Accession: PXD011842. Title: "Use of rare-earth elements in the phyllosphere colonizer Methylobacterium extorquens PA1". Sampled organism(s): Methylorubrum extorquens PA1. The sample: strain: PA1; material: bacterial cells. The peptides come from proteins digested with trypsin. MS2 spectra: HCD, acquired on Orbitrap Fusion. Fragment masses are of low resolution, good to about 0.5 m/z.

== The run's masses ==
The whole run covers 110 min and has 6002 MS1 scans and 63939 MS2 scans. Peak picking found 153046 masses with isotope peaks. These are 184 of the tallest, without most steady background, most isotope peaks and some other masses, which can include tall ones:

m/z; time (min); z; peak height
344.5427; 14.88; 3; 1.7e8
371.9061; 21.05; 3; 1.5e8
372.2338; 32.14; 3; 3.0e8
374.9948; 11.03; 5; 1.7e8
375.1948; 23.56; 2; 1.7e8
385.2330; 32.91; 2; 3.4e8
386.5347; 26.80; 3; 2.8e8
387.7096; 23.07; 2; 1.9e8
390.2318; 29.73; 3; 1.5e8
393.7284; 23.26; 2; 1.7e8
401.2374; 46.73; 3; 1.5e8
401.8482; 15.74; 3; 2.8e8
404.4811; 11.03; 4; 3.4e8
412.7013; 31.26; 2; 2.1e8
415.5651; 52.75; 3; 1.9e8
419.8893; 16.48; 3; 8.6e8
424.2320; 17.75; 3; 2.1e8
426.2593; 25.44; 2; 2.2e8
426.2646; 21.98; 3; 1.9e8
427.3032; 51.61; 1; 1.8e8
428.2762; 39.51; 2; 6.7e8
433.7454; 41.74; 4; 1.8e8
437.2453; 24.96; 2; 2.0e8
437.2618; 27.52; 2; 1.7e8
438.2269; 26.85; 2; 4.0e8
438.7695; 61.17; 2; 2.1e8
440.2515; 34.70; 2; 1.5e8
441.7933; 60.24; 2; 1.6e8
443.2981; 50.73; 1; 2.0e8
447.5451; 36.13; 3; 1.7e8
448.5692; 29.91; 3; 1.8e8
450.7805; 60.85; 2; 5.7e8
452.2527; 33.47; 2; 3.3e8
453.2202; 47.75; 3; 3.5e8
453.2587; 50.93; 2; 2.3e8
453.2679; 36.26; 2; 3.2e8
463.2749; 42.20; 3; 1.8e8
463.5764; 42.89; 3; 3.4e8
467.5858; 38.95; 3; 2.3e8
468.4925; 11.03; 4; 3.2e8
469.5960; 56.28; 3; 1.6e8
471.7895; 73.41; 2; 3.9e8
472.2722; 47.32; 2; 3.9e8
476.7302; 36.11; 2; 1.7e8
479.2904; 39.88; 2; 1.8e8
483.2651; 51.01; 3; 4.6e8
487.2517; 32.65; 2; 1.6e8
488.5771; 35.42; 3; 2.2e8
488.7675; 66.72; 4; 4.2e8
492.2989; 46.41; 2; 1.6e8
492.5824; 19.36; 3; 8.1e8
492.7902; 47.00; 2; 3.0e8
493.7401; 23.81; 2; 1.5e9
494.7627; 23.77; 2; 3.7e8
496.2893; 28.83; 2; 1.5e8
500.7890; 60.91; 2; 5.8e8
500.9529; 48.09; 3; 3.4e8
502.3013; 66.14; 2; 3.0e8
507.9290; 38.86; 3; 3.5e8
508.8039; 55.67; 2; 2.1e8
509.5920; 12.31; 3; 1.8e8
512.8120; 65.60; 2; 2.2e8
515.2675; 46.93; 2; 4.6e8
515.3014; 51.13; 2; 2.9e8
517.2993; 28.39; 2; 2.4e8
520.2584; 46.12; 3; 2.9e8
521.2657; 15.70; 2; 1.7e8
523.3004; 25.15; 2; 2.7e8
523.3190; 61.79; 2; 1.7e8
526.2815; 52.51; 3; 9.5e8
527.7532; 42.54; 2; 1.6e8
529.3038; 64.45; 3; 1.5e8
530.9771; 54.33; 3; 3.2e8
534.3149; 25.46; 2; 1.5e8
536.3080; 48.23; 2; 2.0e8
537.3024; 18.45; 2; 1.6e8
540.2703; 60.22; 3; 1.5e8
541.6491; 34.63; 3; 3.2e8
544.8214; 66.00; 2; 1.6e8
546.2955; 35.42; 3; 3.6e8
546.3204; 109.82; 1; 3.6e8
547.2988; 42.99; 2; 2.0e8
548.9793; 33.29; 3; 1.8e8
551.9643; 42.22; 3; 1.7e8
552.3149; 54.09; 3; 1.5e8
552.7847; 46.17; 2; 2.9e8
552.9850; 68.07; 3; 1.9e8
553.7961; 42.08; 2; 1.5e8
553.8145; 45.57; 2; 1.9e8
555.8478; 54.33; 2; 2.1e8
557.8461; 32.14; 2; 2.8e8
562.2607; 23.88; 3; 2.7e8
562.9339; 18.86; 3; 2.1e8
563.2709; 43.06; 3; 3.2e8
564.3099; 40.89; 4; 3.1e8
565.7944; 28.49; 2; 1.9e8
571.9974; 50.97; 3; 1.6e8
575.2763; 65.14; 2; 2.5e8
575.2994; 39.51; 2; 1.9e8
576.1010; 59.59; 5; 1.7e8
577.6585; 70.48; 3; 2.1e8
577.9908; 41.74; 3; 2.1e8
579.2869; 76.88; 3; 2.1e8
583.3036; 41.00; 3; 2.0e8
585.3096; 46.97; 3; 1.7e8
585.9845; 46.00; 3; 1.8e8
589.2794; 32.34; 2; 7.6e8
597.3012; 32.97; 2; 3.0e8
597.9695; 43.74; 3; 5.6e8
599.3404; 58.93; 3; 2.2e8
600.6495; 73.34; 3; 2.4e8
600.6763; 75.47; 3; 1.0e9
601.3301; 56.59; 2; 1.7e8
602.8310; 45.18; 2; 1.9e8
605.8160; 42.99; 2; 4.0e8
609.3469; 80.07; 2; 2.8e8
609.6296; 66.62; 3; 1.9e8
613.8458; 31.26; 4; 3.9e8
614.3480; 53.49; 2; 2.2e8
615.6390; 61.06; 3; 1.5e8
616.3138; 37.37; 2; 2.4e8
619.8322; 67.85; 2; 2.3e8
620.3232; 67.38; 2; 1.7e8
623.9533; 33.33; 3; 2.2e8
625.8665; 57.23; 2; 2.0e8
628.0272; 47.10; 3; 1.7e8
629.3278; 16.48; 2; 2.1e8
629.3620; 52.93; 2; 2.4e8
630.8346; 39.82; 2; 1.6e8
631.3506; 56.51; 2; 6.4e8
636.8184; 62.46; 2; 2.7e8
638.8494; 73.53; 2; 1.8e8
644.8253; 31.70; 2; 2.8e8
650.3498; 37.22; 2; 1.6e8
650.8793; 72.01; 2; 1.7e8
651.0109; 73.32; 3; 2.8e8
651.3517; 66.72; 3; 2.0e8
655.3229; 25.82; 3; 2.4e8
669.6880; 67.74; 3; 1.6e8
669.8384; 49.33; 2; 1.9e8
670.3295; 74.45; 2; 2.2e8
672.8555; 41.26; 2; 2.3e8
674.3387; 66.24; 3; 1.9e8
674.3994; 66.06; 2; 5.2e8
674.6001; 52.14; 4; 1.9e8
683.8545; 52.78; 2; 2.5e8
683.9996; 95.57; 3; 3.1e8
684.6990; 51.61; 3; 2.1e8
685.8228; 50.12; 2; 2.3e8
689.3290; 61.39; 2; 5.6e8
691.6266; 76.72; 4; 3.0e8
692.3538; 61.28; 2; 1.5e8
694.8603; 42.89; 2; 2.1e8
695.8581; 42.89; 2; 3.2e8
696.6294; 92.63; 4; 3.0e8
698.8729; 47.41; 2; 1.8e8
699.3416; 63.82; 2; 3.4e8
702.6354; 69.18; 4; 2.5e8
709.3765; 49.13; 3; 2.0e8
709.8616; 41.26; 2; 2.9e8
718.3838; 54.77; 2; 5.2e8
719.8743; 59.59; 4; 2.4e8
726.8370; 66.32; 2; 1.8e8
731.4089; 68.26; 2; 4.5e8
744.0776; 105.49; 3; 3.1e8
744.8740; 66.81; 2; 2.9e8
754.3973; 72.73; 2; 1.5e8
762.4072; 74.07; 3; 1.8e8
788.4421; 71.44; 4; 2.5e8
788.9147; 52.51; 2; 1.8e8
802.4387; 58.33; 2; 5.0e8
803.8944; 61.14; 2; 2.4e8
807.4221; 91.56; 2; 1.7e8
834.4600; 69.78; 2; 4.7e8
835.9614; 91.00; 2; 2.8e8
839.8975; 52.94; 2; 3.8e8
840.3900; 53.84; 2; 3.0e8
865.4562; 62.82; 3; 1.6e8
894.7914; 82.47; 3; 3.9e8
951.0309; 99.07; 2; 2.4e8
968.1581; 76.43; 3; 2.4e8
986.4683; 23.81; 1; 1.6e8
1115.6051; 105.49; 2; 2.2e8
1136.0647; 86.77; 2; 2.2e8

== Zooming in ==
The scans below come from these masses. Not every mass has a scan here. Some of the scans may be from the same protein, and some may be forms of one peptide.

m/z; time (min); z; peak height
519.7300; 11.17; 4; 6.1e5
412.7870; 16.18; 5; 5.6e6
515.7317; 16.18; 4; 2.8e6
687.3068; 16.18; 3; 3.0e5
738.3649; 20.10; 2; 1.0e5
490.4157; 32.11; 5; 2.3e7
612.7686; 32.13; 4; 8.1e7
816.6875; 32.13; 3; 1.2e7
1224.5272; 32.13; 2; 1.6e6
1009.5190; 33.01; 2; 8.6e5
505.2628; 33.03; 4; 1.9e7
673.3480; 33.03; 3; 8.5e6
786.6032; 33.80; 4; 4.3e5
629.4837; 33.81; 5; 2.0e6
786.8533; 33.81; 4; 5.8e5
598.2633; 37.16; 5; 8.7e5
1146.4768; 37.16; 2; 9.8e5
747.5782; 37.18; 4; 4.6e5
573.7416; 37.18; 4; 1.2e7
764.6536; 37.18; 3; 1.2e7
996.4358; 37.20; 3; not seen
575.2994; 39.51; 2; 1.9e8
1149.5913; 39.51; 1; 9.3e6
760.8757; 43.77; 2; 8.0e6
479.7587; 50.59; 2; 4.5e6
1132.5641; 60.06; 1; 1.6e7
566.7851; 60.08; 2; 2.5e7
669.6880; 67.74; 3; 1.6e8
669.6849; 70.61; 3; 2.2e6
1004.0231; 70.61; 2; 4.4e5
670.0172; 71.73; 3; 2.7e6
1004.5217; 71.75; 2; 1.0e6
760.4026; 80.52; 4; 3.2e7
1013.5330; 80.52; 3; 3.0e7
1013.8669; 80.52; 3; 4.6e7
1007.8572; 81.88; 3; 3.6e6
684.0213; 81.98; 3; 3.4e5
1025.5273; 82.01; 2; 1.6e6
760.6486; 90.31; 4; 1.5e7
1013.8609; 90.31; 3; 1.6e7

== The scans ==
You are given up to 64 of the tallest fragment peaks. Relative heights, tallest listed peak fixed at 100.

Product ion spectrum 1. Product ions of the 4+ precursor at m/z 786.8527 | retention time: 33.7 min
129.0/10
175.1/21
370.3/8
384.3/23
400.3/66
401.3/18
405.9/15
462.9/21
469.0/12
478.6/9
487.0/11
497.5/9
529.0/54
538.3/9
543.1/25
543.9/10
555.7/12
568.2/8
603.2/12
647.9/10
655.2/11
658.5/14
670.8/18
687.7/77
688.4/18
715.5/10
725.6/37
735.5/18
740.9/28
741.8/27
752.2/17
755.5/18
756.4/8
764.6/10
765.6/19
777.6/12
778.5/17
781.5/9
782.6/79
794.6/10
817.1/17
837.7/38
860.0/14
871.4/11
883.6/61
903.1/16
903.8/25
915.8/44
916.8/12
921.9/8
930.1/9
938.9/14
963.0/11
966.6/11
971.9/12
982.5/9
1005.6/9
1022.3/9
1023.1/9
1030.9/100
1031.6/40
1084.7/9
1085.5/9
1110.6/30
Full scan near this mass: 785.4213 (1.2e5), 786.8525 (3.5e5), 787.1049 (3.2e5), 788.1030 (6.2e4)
Ranked matches:
1. MDHLAKDIC[Carbamidomethyl]PSAMGYHNQGHDSYDPKR via the M+1 peak [0.80]
2. MDHLAKDIC[Carbamidomethyl]PSAMGYHN[Deamidated]QGHDSYDPKR [0.15]
The extra dalton could be deamidation or an isotope peak.
Fragment annotation, taking the likeliest candidate:
m/z 1030.9: y18++
m/z 687.7: y18+++
m/z 400.3: y3
m/z 915.8: b24+++
m/z 837.7: y14++
m/z 1110.6: y19++
m/z 543.1: b9++
m/z 384.3: b3
m/z 462.9: b8++
m/z 175.1: y1
m/z 765.6: y6
m/z 401.3: y3 M+1
m/z 755.5: b14-H2O++ or b20+++
m/z 903.1: y15++
m/z 938.9: y16++
m/z 971.9: b17++
m/z 655.2: y17+++
m/z 764.6: b14++
m/z 1084.7: b9
m/z 568.2: b5

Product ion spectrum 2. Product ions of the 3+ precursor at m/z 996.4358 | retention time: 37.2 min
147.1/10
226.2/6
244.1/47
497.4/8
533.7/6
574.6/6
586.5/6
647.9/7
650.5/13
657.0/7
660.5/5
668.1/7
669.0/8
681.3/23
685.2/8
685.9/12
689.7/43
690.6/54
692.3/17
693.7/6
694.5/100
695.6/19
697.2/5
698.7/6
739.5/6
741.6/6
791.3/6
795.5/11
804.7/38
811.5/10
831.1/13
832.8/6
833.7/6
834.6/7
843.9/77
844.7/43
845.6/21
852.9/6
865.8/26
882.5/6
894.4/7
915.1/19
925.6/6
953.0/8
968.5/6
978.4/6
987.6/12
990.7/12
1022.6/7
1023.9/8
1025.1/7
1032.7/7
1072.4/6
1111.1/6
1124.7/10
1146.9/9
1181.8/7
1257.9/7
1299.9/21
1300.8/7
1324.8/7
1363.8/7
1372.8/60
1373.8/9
Ranked matches:
1. MDHLAKDIC[Carbamidomethyl]PSAMGYHNQGHDSYDPK [0.90]
Fragment annotation:
m/z 1372.8: b24++
m/z 690.6: b18+++
m/z 244.1: y2
m/z 831.1: y22+++
m/z 990.7: precursor-H2O+++
m/z 811.5: b7
m/z 147.1: y1
m/z 1146.9: y20++
m/z 497.4: b4
m/z 1032.7: y18++
m/z 226.2: y2-H2O

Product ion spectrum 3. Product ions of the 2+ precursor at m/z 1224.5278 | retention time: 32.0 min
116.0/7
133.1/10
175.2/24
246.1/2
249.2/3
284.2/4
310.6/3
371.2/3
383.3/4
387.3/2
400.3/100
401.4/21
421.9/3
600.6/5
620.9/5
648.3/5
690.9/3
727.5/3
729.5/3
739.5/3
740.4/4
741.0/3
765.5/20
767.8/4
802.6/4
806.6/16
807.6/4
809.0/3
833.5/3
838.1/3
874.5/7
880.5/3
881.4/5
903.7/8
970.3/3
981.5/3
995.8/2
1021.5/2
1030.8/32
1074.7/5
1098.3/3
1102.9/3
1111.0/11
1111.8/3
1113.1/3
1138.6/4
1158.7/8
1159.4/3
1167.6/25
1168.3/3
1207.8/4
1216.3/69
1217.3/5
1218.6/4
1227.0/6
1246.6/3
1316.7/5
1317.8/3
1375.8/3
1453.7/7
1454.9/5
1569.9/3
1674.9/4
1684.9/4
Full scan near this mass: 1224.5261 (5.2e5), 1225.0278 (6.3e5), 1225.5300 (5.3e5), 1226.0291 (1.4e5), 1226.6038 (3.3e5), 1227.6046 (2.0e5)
Ranked matches:
1. DIC[Carbamidomethyl]PSAMGYHNQGHDSYDPKR [0.99]
Fragment annotation:
m/z 400.3: y3
m/z 1030.8: y18++
m/z 175.2: y1
m/z 401.4: y3 M+1
m/z 765.5: y6
m/z 1453.7: y12
m/z 1316.7: y11
m/z 383.3: y3-NH3
m/z 1218.6: a11
m/z 1317.8: y11 M+1
m/z 880.5: y7
m/z 371.2: b3-H2O
m/z 809.0: y13++
m/z 1246.6: b11
m/z 727.5: y12++

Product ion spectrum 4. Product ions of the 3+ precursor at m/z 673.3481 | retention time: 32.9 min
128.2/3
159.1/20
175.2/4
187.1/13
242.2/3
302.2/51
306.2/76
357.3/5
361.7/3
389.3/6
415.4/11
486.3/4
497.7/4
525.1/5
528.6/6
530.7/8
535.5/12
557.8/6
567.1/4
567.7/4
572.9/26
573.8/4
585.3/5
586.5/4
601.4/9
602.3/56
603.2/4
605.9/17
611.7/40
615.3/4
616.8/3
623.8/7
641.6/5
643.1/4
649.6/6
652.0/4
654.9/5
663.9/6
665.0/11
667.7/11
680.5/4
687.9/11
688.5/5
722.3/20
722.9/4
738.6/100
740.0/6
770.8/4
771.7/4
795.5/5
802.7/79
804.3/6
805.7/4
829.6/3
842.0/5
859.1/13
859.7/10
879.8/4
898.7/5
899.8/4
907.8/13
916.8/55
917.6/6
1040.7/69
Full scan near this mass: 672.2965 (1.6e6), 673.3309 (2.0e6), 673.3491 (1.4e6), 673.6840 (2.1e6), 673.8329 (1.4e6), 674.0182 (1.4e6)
Ranked matches:
1. SVDLKTGQPVRDPEYGTR [0.99]
Fragment annotation:
m/z 738.6: y13++
m/z 802.7: y14++
m/z 916.8: y16++
m/z 302.2: b3
m/z 611.7: y16+++
m/z 159.1: a2
m/z 722.3: y6
m/z 859.1: y15++
m/z 907.8: y16-H2O++ or y16-NH3++
m/z 187.1: b2
m/z 535.5: y14+++
m/z 687.9: y12++
m/z 415.4: b8++ or b4
m/z 667.7: precursor-H2O+++
m/z 175.2: y1
m/z 829.6: b8

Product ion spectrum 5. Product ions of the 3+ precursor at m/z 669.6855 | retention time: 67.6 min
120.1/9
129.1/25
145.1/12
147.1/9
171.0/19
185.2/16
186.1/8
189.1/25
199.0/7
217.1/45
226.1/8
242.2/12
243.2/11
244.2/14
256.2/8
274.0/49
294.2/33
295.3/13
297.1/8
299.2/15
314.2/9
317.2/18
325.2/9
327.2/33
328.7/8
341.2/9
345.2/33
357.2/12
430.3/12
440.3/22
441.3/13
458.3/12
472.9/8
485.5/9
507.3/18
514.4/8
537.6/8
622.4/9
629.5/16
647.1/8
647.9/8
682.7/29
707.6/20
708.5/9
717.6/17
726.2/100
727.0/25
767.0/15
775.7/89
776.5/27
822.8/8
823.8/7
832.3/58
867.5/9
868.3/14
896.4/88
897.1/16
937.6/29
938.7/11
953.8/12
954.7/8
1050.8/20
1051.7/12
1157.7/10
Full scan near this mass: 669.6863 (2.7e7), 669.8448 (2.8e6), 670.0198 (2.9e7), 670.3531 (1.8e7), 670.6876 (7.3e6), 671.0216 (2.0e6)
Ranked matches:
1. TDGALVSANKLDDTVNVFK [0.99]
Fragment annotation:
m/z 726.2: y13++
m/z 775.7: y14++
m/z 896.4: y17++
m/z 832.3: y15++
m/z 274.0: b3
m/z 217.1: b2
m/z 327.2: b4-H2O
m/z 345.2: b4
m/z 294.2: y2
m/z 937.6: y8
m/z 682.7: y12++
m/z 189.1: a2
m/z 129.1: y1-H2O
m/z 440.3: b5-H2O
m/z 1050.8: y9
m/z 707.6: y6
m/z 507.3: y4
m/z 317.2: a4
m/z 458.3: b5
m/z 953.8: y18++
m/z 1051.7: y9 M+1
m/z 430.3: a5
m/z 938.7: y8 M+1
m/z 147.1: y1
m/z 867.5: y16++
m/z 708.5: y6 M+1
m/z 120.1: Imm-F
m/z 256.2: b3-H2O
m/z 647.1: y11++
m/z 199.0: b2-H2O

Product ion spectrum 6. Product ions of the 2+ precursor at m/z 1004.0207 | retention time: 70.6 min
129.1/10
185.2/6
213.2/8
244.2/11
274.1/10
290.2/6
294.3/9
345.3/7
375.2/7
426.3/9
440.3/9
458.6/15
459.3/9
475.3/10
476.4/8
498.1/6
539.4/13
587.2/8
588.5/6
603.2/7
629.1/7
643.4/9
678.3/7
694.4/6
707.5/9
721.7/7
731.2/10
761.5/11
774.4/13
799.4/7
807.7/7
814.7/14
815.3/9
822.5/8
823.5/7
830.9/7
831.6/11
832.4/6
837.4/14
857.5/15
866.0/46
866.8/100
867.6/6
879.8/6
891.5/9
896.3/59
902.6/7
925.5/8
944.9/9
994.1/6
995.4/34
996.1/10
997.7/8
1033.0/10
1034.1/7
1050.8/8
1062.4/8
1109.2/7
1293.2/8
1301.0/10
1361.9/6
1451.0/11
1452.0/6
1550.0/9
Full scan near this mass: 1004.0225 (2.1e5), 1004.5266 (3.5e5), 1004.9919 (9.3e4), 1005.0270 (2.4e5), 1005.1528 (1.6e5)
The same neutral mass as scan 5, in a different charge state, but 3 min later. Recurring here: scan 5's b3, b4, b5, y2, y6, y9 and y17++.
Ranked matches:
1. TDGALVSANKLDDTVNVFK [0.99]
Fragment annotation:
m/z 896.3: y17++
m/z 995.4: precursor-H2O++
m/z 458.6: b5
m/z 539.4: b6-H2O
m/z 1451.0: y13
m/z 274.1: b3
m/z 1301.0: b13
m/z 707.5: y6
m/z 1550.0: y14
m/z 294.3: y2
m/z 440.3: b5-H2O
m/z 944.9: y18-H2O++
m/z 1050.8: y9
m/z 822.5: y7
m/z 345.3: b4
m/z 1452.0: y13 M+1

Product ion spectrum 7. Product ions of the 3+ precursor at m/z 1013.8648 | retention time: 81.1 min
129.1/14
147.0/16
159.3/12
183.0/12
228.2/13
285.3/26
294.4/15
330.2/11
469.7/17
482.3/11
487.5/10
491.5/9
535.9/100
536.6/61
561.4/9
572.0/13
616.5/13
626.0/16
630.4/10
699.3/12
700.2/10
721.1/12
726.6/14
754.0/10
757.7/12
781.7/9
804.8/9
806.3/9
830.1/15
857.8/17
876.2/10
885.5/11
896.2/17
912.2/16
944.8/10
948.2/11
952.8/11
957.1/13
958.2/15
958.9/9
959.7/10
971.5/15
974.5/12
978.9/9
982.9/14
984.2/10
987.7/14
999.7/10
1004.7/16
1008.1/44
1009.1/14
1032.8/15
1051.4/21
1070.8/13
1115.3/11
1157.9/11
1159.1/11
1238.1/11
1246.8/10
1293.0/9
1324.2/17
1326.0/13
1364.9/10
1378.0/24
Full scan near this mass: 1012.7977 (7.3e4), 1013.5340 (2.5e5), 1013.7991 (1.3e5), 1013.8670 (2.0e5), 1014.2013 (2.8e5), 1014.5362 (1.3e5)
Ranked matches:
1. NGIVYTLDRTDGALVSANKLDDTVN[Deamidated]VFK [0.25]
2. NGIVYTLDRTDGALVSANKLDDTVNVFK via the M+1 peak [0.15]
3. something unlisted [0.60]
The extra dalton could be deamidation or an isotope peak.
Fragment annotation, taking the likeliest candidate:
m/z 1008.1: precursor-H2O+++
m/z 285.3: b3
m/z 1004.7: y19++ or a9
m/z 1032.8: b9
m/z 294.4: y2
m/z 726.6: y13++
m/z 957.1: y26+++
m/z 1157.9: b22-H2O++
m/z 630.4: b6-H2O
m/z 1364.9: y12

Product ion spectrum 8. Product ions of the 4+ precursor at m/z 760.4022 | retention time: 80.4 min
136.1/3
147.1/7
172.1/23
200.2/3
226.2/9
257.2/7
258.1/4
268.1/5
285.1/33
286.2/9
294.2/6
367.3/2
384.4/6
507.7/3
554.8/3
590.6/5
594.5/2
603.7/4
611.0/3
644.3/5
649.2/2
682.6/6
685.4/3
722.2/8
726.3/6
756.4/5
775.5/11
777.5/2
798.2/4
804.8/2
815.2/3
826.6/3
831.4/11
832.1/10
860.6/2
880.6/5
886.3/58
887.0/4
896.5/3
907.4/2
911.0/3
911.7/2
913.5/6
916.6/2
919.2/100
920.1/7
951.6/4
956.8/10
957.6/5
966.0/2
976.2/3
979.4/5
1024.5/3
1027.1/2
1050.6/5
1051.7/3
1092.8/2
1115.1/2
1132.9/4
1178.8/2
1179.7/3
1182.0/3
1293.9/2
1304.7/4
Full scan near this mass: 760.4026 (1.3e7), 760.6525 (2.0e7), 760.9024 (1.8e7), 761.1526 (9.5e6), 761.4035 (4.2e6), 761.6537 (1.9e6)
Against scan 5, this peptide measures about 1031.55 Da heavier. Shared peaks include scan 5's y1, y2, y9, y14++ and y15++.
Ranked matches:
1. NGIVYTLDRTDGALVSANKLDDTVNVFK [0.99]
Fragment annotation:
m/z 919.2: y25+++
m/z 285.1: b3
m/z 172.1: b2
m/z 775.5: y14++
m/z 832.1: y15++
m/z 956.8: y26+++
m/z 257.2: a3
m/z 147.1: y1
m/z 294.2: y2
m/z 384.4: b4
m/z 1050.6: y9
m/z 268.1: b3-NH3
m/z 136.1: Imm-Y
m/z 1178.8: y10
m/z 367.3: b4-NH3

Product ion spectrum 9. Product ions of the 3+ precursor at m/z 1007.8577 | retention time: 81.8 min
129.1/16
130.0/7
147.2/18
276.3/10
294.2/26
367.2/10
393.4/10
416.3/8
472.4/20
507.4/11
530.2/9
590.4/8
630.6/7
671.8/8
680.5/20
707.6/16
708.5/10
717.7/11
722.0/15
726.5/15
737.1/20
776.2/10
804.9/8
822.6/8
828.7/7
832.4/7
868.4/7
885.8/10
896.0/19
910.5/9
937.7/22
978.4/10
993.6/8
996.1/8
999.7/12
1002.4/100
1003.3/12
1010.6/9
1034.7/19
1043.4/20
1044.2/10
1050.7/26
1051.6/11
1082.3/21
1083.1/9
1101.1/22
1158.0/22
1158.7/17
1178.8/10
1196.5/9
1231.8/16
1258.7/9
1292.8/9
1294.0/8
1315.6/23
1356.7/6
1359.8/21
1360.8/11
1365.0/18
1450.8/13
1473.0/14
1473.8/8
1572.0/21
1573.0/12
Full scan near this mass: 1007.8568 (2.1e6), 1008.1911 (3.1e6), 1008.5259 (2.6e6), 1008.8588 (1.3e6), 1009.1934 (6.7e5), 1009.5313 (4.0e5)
Compared with scan 8, this peptide measures about 17.03 Da lighter. Recurring here: that scan's y1, y2, y9, y10 and y15++. Shifted by that mass: scan 8's b4 to 367.2.
Ranked matches:
1. N[Ammonia-loss]GIVYTLDRTDGALVSANKLDDTVNVFK [0.70]
2. something unlisted [0.30]
Fragment annotation:
m/z 1002.4: precursor-H2O+++
m/z 294.2: y2
m/z 1050.7: y9
m/z 1315.6: b25++
m/z 1101.1: b21++
m/z 937.7: y8
m/z 1572.0: b15
m/z 1359.8: b13
m/z 1082.3: y20++
m/z 1043.4: b20++
m/z 737.1: b14++
m/z 680.5: b13++
m/z 896.0: y17++
m/z 147.2: y1
m/z 1365.0: b26++
m/z 1231.8: b11
m/z 707.6: y6
m/z 722.0: y20+++
m/z 1473.0: b14
m/z 1450.8: y13
m/z 1573.0: b15 M+1
m/z 1360.8: b13 M+1
m/z 507.4: y4
m/z 1051.6: y9 M+1
m/z 1178.8: y10
m/z 367.2: b4
m/z 276.3: y2-H2O
m/z 393.4: y3
m/z 1196.5: y22++
m/z 1292.8: y11
m/z 910.5: b26+++
m/z 822.6: y7
m/z 1473.8: b14 M+1
m/z 1294.0: y11 M+1
m/z 832.4: y15++

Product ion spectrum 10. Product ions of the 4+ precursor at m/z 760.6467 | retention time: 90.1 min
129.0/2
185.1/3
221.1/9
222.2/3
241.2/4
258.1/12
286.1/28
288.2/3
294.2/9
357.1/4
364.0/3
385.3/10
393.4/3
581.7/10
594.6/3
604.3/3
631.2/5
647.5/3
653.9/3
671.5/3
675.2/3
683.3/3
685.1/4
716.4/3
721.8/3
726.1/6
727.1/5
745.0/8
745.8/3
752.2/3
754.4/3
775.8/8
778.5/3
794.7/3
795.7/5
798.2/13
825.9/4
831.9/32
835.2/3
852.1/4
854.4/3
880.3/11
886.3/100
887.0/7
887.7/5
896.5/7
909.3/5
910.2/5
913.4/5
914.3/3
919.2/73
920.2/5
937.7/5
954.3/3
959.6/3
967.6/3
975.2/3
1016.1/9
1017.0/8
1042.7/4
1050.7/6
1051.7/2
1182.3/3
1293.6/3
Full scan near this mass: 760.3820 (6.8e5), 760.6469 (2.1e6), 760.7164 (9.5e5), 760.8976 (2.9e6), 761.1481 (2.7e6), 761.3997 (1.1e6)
Compared with scan 8, this peptide measures about 0.98 Da heavier. The peaks in common include scan 8's y2, y9, y14++ and y25+++.
Ranked matches:
1. N[Deamidated]GIVYTLDRTDGALVSANKLDDTVNVFK [0.98]
Fragment annotation:
m/z 886.3: y24+++
m/z 919.2: y25+++
m/z 831.9: y15++ or y23+++
m/z 286.1: b3
m/z 798.2: y22+++
m/z 258.1: a3
m/z 880.3: y24-H2O+++ or y24-NH3+++
m/z 385.3: b4
m/z 294.2: y2
m/z 775.8: y14++
m/z 726.1: y13++
m/z 1050.7: y9
m/z 795.7: b15++
m/z 937.7: y8
m/z 393.4: y3
m/z 653.9: b12++
m/z 1051.7: y9 M+1

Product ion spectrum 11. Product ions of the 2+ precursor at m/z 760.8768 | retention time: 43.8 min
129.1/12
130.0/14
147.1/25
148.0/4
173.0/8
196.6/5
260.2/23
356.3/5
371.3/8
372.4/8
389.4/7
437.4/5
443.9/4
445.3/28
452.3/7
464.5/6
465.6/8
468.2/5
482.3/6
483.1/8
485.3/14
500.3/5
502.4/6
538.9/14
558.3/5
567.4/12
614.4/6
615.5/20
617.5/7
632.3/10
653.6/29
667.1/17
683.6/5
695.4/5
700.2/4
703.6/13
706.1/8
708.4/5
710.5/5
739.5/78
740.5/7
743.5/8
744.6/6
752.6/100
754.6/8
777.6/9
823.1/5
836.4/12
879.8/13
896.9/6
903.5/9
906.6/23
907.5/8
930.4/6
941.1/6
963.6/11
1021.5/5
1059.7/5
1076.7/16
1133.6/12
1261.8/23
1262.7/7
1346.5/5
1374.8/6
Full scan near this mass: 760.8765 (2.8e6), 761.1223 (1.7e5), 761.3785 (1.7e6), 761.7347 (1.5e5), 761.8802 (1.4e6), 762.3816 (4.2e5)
Ranked matches:
1. [Carbamyl]-GDRQNYEGLGQIK [0.70]
2. something unlisted [0.30]
Fragment annotation:
m/z 653.6: y11++
m/z 445.3: y4
m/z 147.1: y1
m/z 906.6: b7
m/z 1261.8: b11
m/z 260.2: y2
m/z 615.5: y6
m/z 1076.7: b9
m/z 538.9: b9++
m/z 1133.6: b10
m/z 567.4: b10++
m/z 963.6: b8
m/z 777.6: b6
m/z 372.4: b3
m/z 371.3: y3-NH3
m/z 1262.7: b11 M+1
m/z 1374.8: b12
m/z 482.3: b4-H2O
m/z 614.4: b5
m/z 500.3: b4
m/z 1059.7: b9-NH3

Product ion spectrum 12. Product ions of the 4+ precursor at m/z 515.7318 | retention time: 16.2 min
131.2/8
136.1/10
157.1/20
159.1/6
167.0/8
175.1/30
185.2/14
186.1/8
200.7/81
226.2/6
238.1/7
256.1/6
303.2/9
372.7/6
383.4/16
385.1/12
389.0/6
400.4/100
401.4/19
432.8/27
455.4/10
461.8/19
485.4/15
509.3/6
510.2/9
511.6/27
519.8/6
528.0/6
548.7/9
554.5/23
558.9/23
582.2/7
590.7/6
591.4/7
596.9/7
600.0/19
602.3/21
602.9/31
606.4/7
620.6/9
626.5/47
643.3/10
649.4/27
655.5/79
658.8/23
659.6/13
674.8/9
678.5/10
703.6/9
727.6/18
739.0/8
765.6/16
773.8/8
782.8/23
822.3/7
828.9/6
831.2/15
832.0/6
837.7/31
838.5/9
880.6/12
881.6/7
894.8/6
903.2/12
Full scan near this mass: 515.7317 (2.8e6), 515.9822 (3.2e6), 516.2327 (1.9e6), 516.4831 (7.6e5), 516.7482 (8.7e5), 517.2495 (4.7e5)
Compared with scan 3, this peptide measures about 388.14 Da lighter. Shared peaks include scan 3's y1, y3, y6, y7 and y12++.
Ranked matches:
1. PSAMGYHNQGHDSYDPKR [0.99]
Fragment annotation:
m/z 400.4: y3
m/z 200.7: y3++
m/z 655.5: y17+++
m/z 837.7: y14++
m/z 175.1: y1
m/z 432.8: b12+++
m/z 511.6: precursor-H2O++++
m/z 554.5: b15+++
m/z 558.9: y14+++
m/z 658.8: y11++
m/z 157.1: a2 or y1-H2O
m/z 461.8: b13+++
m/z 401.4: y3 M+1
m/z 727.6: y12++
m/z 383.4: y6++ or y3-NH3
m/z 765.6: y6
m/z 831.2: b15++
m/z 185.2: b2
m/z 903.2: y15++
m/z 880.6: y7
m/z 678.5: y5
m/z 136.1: Imm-Y
m/z 303.2: y2
m/z 773.8: b14++
m/z 881.6: y7 M+1
m/z 238.1: b3-H2O
m/z 256.1: b3
m/z 372.7: b7++
m/z 509.3: y8++

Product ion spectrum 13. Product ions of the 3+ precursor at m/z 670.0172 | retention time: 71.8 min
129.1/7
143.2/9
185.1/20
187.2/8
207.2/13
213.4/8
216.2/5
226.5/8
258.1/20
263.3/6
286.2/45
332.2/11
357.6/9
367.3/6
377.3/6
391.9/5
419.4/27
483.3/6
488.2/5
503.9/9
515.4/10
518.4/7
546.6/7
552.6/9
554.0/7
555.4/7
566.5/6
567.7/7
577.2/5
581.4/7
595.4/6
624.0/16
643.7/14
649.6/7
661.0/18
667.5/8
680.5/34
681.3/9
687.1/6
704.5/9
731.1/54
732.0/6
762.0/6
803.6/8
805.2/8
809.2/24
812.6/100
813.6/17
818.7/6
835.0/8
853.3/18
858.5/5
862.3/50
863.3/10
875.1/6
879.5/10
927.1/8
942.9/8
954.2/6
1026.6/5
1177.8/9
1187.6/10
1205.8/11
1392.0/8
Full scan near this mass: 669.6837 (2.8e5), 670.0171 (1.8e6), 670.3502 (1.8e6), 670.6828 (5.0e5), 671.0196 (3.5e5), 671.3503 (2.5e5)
Ranked matches:
1. N[Deamidated]GIVYTLDRTDGALVSANK [0.98]
Fragment annotation:
m/z 812.6: y15++
m/z 731.1: y14++
m/z 862.3: y16++
m/z 286.2: b3
m/z 680.5: y13++
m/z 419.4: y4
m/z 258.1: a3
m/z 853.3: y16-H2O++
m/z 624.0: y12++
m/z 332.2: y3
m/z 803.6: y15-H2O++
m/z 518.4: y5
m/z 567.7: b10++
m/z 129.1: y1-H2O
m/z 566.5: y11++
m/z 367.3: b4-H2O
m/z 488.2: y10++

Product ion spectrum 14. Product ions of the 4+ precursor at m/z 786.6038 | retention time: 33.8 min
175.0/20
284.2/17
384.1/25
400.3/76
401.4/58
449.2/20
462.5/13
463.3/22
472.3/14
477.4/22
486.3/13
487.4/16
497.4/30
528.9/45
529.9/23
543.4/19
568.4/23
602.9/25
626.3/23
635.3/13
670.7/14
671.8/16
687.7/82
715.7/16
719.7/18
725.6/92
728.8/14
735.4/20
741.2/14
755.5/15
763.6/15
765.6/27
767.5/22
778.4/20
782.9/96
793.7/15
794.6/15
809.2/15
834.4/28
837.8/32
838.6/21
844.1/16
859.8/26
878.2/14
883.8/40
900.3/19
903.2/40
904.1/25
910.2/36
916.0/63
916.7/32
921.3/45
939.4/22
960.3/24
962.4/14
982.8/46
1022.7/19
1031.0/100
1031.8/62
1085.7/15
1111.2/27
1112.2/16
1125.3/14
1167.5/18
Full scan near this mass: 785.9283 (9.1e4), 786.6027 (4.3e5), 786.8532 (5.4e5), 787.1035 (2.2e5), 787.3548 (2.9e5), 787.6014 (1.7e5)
Compared with scan 3, this peptide measures about 695.35 Da heavier. Recurring here: scan 3's y1, y3, y6 and y13++.
Ranked matches:
1. MDHLAKDIC[Carbamidomethyl]PSAMGYHNQGHDSYDPKR [0.99]
Fragment annotation:
m/z 687.7: y18+++
m/z 400.3: y3
m/z 921.3: y24+++
m/z 903.2: y15++
m/z 837.8: y14++
m/z 497.4: b4 or y4-H2O
m/z 765.6: y6
m/z 384.1: b3
m/z 568.4: b5
m/z 175.0: y1
m/z 1167.5: y20++
m/z 755.5: b14-H2O++ or b20+++
m/z 809.2: y13++
m/z 670.7: b12++

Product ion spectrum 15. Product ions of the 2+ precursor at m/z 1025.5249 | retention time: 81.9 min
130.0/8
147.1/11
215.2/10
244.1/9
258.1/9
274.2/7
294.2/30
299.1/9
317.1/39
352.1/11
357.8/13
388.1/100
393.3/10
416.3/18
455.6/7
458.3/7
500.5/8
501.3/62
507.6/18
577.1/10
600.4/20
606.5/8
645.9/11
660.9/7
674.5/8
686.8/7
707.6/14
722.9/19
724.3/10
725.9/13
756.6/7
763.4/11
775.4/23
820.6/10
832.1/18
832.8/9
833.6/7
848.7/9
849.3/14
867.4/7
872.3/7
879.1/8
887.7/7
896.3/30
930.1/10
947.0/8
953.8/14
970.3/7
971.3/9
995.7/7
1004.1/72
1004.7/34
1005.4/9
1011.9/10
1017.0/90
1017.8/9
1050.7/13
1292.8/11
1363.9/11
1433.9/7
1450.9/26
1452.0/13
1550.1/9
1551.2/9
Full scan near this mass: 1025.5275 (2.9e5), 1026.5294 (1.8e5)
Against scan 5, this peptide measures about 43.00 Da heavier. The peaks in common include that scan's y6, y9, y13++, y14++, y15++, y16++, y17++ and y18++. Moved by the same mass: scan 5's b3 to 317.1, b4 to 388.1, b5 to 501.3.
Ranked matches:
1. [Carbamyl]-TDGALVSANKLDDTVNVFK [0.90]
Fragment annotation:
m/z 388.1: b4
m/z 1017.0: precursor-H2O++
m/z 501.3: b5
m/z 317.1: b3
m/z 896.3: y17++
m/z 294.2: y2
m/z 1450.9: y13
m/z 775.4: y14++
m/z 600.4: b6
m/z 722.9: b14++
m/z 832.1: y15++
m/z 707.6: y6
m/z 953.8: y18++
m/z 725.9: y13++
m/z 1452.0: y13 M+1
m/z 1050.7: y9
m/z 147.1: y1
m/z 1363.9: y12
m/z 1292.8: y11
m/z 393.3: y3
m/z 1550.1: y14
m/z 1551.2: y14 M+1
m/z 299.1: b3-H2O
m/z 130.0: y1-NH3
m/z 606.5: y5
m/z 879.1: b17++
m/z 867.4: y16++
m/z 1433.9: y13-NH3
m/z 872.3: b9

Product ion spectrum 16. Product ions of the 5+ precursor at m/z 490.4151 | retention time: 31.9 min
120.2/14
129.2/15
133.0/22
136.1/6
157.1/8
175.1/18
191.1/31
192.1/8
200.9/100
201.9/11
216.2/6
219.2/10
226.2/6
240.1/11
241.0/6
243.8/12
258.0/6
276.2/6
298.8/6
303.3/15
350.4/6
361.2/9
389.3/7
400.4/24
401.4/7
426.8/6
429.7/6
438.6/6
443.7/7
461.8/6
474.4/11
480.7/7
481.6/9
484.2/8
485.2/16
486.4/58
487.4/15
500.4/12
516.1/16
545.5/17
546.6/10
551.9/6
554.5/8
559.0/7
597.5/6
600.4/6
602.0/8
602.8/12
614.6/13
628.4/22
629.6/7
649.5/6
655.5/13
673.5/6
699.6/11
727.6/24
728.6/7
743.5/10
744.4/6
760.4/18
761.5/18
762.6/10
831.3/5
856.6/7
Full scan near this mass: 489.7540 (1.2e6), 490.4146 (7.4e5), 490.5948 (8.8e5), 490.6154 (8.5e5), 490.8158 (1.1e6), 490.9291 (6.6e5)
Same neutral mass as scan 3, in a different charge state and at about the same time. Shared peaks include that scan's y1, y3 and y12++.
Ranked matches:
1. DIC[Carbamidomethyl]PSAMGYHNQGHDSYDPKR [0.90]
Fragment annotation:
m/z 200.9: y3++
m/z 486.4: b4
m/z 400.4: y3
m/z 727.6: y12++
m/z 175.1: y1
m/z 303.3: y2
m/z 487.4: b4 M+1
m/z 361.2: a3
m/z 602.0: y10++
m/z 389.3: b3
m/z 401.4: y3 M+1
m/z 136.1: Imm-Y

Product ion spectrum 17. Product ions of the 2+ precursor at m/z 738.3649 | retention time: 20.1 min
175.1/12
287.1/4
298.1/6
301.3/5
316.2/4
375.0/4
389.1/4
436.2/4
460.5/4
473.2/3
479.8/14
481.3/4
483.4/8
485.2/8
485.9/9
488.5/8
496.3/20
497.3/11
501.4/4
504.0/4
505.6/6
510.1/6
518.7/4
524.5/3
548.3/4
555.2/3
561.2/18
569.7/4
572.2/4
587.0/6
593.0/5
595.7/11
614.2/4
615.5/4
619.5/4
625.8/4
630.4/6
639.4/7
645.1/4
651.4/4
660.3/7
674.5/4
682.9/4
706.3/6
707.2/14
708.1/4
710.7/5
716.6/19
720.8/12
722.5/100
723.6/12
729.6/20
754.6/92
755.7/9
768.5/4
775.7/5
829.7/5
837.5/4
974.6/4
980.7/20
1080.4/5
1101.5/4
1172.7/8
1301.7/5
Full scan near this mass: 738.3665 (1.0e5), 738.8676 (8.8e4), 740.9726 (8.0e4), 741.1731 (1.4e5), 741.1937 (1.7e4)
Against scan 4, this peptide measures about 542.31 Da lighter. The peaks in common include that scan's y1 and y6. Moved by the same mass: that scan's b8 to 287.1 (b3 here).
Ranked matches:
1. TGQPVRDPEYGTR [0.99]
Fragment annotation:
m/z 722.5: y6
m/z 754.6: b7
m/z 729.6: precursor-H2O++
m/z 980.7: b9
m/z 496.3: y4
m/z 723.6: y6 M+1
m/z 175.1: y1
m/z 595.7: y10++
m/z 755.7: b7 M+1
m/z 483.4: b5
m/z 1172.7: y10-NH3 or a11
m/z 639.4: b6
m/z 1301.7: b12
m/z 287.1: b3
m/z 837.5: y7
m/z 316.2: y3-NH3

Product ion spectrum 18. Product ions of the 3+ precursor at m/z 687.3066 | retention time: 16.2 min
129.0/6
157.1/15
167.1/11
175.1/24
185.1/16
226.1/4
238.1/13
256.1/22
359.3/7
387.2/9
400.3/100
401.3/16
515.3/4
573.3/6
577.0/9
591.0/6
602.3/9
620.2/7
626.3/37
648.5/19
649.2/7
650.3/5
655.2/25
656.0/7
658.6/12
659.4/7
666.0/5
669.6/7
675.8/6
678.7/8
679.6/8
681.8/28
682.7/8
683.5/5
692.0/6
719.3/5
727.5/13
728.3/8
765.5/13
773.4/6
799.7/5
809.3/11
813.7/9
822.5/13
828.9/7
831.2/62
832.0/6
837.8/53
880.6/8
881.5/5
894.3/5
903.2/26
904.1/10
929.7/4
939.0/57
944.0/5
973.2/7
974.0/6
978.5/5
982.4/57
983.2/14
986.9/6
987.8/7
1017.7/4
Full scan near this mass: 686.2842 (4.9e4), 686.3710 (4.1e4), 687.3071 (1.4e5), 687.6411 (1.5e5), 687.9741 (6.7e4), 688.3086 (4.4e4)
Same neutral mass as scan 12, at another charge and at about the same time. Recurring here: that scan's y1, y3, y6, y11++, y12++, y14++, y15++ and y17+++.
Ranked matches:
1. PSAMGYHNQGHDSYDPKR [0.99]
Fragment annotation:
m/z 400.3: y3
m/z 831.2: b15++
m/z 982.4: y17++
m/z 837.8: y14++
m/z 626.3: y16+++
m/z 903.2: y15++
m/z 655.2: y17+++
m/z 175.1: y1
m/z 256.1: b3
m/z 648.5: b12++
m/z 401.3: y3 M+1
m/z 185.1: b2
m/z 157.1: a2 or y1-H2O
m/z 765.5: y6
m/z 727.5: y12++
m/z 238.1: b3-H2O
m/z 658.6: y11++
m/z 809.3: y13++
m/z 167.1: b2-H2O
m/z 387.2: b4
m/z 591.0: b11++
m/z 692.0: b13++
m/z 773.4: b14++
m/z 515.3: y4

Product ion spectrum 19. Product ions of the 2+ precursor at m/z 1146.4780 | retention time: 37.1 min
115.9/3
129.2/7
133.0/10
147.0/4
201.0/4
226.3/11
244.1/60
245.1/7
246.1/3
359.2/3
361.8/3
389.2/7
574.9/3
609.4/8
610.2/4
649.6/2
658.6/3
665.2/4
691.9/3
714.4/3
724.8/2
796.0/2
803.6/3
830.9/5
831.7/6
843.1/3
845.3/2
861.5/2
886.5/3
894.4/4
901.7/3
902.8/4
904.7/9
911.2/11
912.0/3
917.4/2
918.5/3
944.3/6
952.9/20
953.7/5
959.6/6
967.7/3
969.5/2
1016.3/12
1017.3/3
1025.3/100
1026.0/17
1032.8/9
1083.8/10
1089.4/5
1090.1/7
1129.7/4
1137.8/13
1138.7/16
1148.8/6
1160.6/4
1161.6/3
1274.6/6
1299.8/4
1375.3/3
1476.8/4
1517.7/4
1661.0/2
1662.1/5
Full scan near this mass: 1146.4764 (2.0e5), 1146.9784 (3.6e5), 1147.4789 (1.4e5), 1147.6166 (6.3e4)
Compared with scan 16, this peptide measures about 156.10 Da lighter. Recurring here: scan 16's b3. Moved by the same mass, divided by the ion's charge: that scan's y2 to 147.0 (y1 here), y3 to 244.1 (y2 here), y12++ to 649.6 (y11++ here).
Ranked matches:
1. DIC[Carbamidomethyl]PSAMGYHNQGHDSYDPK [0.99]
Fragment annotation:
m/z 1025.3: b18++
m/z 244.1: y2
m/z 952.9: y17++
m/z 1137.8: precursor-H2O++
m/z 226.3: y2-H2O
m/z 1032.8: y18++
m/z 609.4: y5
m/z 389.2: b3
m/z 129.2: y1-H2O
m/z 1517.7: y13
m/z 147.0: y1
m/z 1160.6: y10
m/z 201.0: a2
m/z 918.5: y8
m/z 1161.6: y10 M+1
m/z 359.2: y3
m/z 861.5: y7
m/z 649.6: y11++

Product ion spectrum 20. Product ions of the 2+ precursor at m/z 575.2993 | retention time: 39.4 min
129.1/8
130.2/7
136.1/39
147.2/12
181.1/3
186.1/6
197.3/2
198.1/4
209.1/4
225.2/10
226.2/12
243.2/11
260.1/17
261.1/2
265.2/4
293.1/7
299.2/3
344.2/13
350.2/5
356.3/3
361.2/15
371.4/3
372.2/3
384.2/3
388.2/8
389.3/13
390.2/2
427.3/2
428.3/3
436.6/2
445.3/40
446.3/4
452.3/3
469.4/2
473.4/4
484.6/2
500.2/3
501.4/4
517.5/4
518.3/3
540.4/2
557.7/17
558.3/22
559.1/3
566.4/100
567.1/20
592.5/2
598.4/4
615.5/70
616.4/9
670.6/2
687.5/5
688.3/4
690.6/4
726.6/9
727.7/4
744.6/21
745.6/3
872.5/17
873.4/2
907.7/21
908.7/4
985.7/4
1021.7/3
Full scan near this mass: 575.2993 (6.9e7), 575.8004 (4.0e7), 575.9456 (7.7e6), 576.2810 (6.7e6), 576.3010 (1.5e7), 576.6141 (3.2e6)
Ranked matches:
1. QNYEGLGQIK [0.99]
Fragment annotation:
m/z 566.4: precursor-H2O++
m/z 615.5: y6
m/z 445.3: y4
m/z 136.1: Imm-Y
m/z 558.3: y5
m/z 744.6: y7
m/z 907.7: y8
m/z 260.1: y2
m/z 872.5: b8-H2O
m/z 389.3: b3-NH3
m/z 147.2: y1
m/z 226.2: b2-NH3
m/z 243.2: b2
m/z 225.2: b2-H2O
m/z 726.6: y7-H2O
m/z 616.4: y6 M+1
m/z 129.1: y1-H2O
m/z 687.5: b6-H2O
m/z 908.7: y8 M+1
m/z 446.3: y4 M+1
m/z 598.4: y6-NH3
m/z 727.7: y7-H2O M+1
m/z 428.3: y4-NH3
m/z 1021.7: y9
m/z 745.6: y7 M+1
m/z 559.1: y5 M+1
m/z 371.4: y3-NH3
m/z 390.2: b3-NH3 M+1
m/z 427.3: y4-H2O
m/z 592.5: b5

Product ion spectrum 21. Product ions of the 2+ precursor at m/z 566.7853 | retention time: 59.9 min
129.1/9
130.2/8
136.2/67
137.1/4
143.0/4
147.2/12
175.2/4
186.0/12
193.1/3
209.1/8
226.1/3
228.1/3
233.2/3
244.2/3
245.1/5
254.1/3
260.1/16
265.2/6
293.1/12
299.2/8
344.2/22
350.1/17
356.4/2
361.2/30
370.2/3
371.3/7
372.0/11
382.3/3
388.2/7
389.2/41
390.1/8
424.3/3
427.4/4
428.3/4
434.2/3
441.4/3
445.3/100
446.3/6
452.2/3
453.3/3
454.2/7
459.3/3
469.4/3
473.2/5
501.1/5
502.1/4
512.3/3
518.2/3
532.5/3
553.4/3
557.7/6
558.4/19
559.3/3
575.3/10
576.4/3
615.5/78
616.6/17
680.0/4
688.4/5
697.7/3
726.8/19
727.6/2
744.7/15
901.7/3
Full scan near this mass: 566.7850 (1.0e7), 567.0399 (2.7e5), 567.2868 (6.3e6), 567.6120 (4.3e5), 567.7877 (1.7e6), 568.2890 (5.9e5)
Compared with scan 20, this peptide measures about 17.03 Da lighter. Shared peaks include scan 20's y1, y2, y4, y5, y6 and y7. Shifted by that mass: that scan's b2 to 226.1, b5 to 575.3.
Ranked matches:
1. [Gln->pyro-Glu]-QNYEGLGQIK [0.99]
Fragment annotation:
m/z 445.3: y4
m/z 615.5: y6
m/z 136.2: Imm-Y
m/z 389.2: b3
m/z 361.2: a3
m/z 558.4: y5
m/z 616.6: y6 M+1
m/z 260.1: y2
m/z 744.7: y7
m/z 147.2: y1
m/z 372.0: b3-NH3
m/z 575.3: b5
m/z 129.1: y1-H2O
m/z 390.1: b3 M+1
m/z 209.1: b2-NH3
m/z 388.2: y3
m/z 446.3: y4 M+1
m/z 501.1: b4-NH3
m/z 688.4: b6
m/z 428.3: y4-NH3
m/z 427.4: y4-H2O
m/z 518.2: b4
m/z 576.4: b5 M+1
m/z 370.2: y3-H2O
m/z 559.3: y5 M+1
m/z 226.1: b2

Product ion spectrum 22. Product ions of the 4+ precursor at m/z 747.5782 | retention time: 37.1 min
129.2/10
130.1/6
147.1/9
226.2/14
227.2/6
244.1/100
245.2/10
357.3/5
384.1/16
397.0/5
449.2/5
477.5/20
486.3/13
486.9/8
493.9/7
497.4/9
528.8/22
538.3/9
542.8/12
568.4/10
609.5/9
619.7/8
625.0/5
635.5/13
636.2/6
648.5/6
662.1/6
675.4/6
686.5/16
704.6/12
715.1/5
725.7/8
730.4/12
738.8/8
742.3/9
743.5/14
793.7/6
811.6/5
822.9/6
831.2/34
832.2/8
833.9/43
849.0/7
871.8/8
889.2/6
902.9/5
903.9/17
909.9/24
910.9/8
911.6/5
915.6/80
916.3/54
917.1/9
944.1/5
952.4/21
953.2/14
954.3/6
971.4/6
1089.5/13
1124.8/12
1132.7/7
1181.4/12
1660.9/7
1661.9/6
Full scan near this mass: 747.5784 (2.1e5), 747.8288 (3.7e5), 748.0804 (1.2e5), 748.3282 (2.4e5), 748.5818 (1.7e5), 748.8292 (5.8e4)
The same neutral mass as scan 2, in a different charge state and at about the same time. Recurring here: scan 2's b4, b7, y1, y2 and y22+++.
Ranked matches:
1. MDHLAKDIC[Carbamidomethyl]PSAMGYHNQGHDSYDPK [0.98]
Fragment annotation:
m/z 244.1: y2
m/z 915.6: b24+++
m/z 831.2: y22+++
m/z 952.4: y17++
m/z 903.9: y16++
m/z 384.1: b3
m/z 226.2: y2-H2O
m/z 542.8: b9++
m/z 129.2: y1-H2O
m/z 609.5: y5
m/z 497.4: b4
m/z 147.1: y1
m/z 1132.7: b20++
m/z 971.4: b17++
m/z 822.9: b22+++
m/z 811.6: b7

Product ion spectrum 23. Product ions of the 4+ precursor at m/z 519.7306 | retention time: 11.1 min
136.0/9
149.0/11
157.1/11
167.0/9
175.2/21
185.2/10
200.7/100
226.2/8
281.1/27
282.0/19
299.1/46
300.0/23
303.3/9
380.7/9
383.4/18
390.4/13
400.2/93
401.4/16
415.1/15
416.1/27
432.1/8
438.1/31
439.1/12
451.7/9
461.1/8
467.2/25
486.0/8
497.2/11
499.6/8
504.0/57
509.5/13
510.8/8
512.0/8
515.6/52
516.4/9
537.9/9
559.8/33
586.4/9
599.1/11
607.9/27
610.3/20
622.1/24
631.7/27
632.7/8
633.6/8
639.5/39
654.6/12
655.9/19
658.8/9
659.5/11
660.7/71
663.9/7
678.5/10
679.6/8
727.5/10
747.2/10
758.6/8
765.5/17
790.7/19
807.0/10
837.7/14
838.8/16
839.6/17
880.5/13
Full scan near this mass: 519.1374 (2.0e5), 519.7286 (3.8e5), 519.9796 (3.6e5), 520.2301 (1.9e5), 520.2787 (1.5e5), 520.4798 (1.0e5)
Compared with scan 12, the neutral mass is about 16.00 Da heavier. The peaks in common include that scan's y3++, y5, y6, y7, y8++, y11++, y12++ and y14++. Shifted by that mass, divided by the ion's charge: that scan's b7++ to 380.7, b15+++ to 559.8, y17+++ to 660.7.
Ranked matches:
1. PSAM[Oxidation]GYHNQGHDSYDPKR [0.99]
Fragment annotation:
m/z 200.7: y3++
m/z 400.2: y3
m/z 660.7: y17+++
m/z 559.8: b15+++
m/z 438.1: b12+++ or b8++
m/z 607.9: y15+++
m/z 175.2: y1
m/z 383.4: y6++ or y3-NH3
m/z 765.5: y6
m/z 401.4: y3 M+1
m/z 837.7: y14++
m/z 880.5: y7
m/z 509.5: y8++
m/z 157.1: a2 or y1-H2O
m/z 599.1: b11++
m/z 185.2: b2
m/z 727.5: y12++
m/z 678.5: y5
m/z 136.0: Imm-Y
m/z 658.8: y11++
m/z 537.9: y9++
m/z 380.7: b7++
m/z 303.3: y2

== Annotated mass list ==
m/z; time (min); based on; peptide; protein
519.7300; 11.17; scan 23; PSAM[Oxidation]GYHNQGHDSYDPKR; mxaF
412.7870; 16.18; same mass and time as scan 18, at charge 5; PSAMGYHNQGHDSYDPKR; mxaF
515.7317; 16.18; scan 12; PSAMGYHNQGHDSYDPKR; mxaF
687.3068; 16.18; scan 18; PSAMGYHNQGHDSYDPKR; mxaF
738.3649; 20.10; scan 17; TGQPVRDPEYGTR; mxaF
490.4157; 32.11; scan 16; DIC[Carbamidomethyl]PSAMGYHNQGHDSYDPKR; mxaF
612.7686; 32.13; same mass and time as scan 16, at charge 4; DIC[Carbamidomethyl]PSAMGYHNQGHDSYDPKR; mxaF
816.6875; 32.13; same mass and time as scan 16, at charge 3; DIC[Carbamidomethyl]PSAMGYHNQGHDSYDPKR; mxaF
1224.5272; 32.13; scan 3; DIC[Carbamidomethyl]PSAMGYHNQGHDSYDPKR; mxaF
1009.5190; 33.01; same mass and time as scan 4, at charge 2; SVDLKTGQPVRDPEYGTR; mxaF
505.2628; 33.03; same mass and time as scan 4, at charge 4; SVDLKTGQPVRDPEYGTR; mxaF
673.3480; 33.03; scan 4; SVDLKTGQPVRDPEYGTR; mxaF
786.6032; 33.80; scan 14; MDHLAKDIC[Carbamidomethyl]PSAMGYHNQGHDSYDPKR; mxaF
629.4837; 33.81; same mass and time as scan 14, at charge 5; MDHLAKDIC[Carbamidomethyl]PSAMGYHNQGHDSYDPKR; mxaF
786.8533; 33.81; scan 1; MDHLAKDIC[Carbamidomethyl]PSAMGYHNQGHDSYDPKR via the M+1 peak (uncertain); mxaF
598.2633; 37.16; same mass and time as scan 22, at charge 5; MDHLAKDIC[Carbamidomethyl]PSAMGYHNQGHDSYDPK; mxaF
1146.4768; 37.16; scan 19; DIC[Carbamidomethyl]PSAMGYHNQGHDSYDPK; mxaF
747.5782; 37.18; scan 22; MDHLAKDIC[Carbamidomethyl]PSAMGYHNQGHDSYDPK; mxaF
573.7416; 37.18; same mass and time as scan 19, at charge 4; DIC[Carbamidomethyl]PSAMGYHNQGHDSYDPK; mxaF
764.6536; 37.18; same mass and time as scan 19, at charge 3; DIC[Carbamidomethyl]PSAMGYHNQGHDSYDPK; mxaF
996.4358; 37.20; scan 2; MDHLAKDIC[Carbamidomethyl]PSAMGYHNQGHDSYDPK; mxaF
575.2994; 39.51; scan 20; QNYEGLGQIK; mxaF
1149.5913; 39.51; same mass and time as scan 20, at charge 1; QNYEGLGQIK; mxaF
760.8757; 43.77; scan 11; [Carbamyl]-GDRQNYEGLGQIK (uncertain); mxaF, if the peptide is right
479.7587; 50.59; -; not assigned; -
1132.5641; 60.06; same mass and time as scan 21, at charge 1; [Gln->pyro-Glu]-QNYEGLGQIK; mxaF
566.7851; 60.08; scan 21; [Gln->pyro-Glu]-QNYEGLGQIK; mxaF
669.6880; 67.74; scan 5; TDGALVSANKLDDTVNVFK; mxaF
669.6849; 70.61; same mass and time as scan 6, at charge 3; TDGALVSANKLDDTVNVFK; mxaF
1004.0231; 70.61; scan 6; TDGALVSANKLDDTVNVFK; mxaF
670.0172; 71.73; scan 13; N[Deamidated]GIVYTLDRTDGALVSANK; mxaF
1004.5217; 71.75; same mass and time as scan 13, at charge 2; N[Deamidated]GIVYTLDRTDGALVSANK; mxaF
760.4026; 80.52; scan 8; NGIVYTLDRTDGALVSANKLDDTVNVFK; mxaF
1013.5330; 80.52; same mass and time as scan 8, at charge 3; NGIVYTLDRTDGALVSANKLDDTVNVFK; mxaF
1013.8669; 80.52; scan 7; NGIVYTLDRTDGALVSANKLDDTVN[Deamidated]VFK (only a guess); mxaF, if the peptide is right
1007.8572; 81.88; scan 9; N[Ammonia-loss]GIVYTLDRTDGALVSANKLDDTVNVFK (uncertain); mxaF, if the peptide is right
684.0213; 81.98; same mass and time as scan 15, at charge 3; [Carbamyl]-TDGALVSANKLDDTVNVFK; mxaF
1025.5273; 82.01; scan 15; [Carbamyl]-TDGALVSANKLDDTVNVFK; mxaF
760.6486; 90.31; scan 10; N[Deamidated]GIVYTLDRTDGALVSANKLDDTVNVFK; mxaF
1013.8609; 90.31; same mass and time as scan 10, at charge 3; N[Deamidated]GIVYTLDRTDGALVSANKLDDTVNVFK; mxaF

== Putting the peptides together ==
- Scans 1, 2, 3, 4, 5, 6, 8, 10, 12, 13, 14, 15, 16, 17, 18, 19, 20, 21, 22 and 23: 11 peptides of Methanol dehydrogenase, alpha subunit (mxaF, A0A1P8QPB7, Methylorubrum extorquens). These scans cover residues 359-431 and 474-483 of its 626 residues. Scans 7, 9 and 11 may belong here too.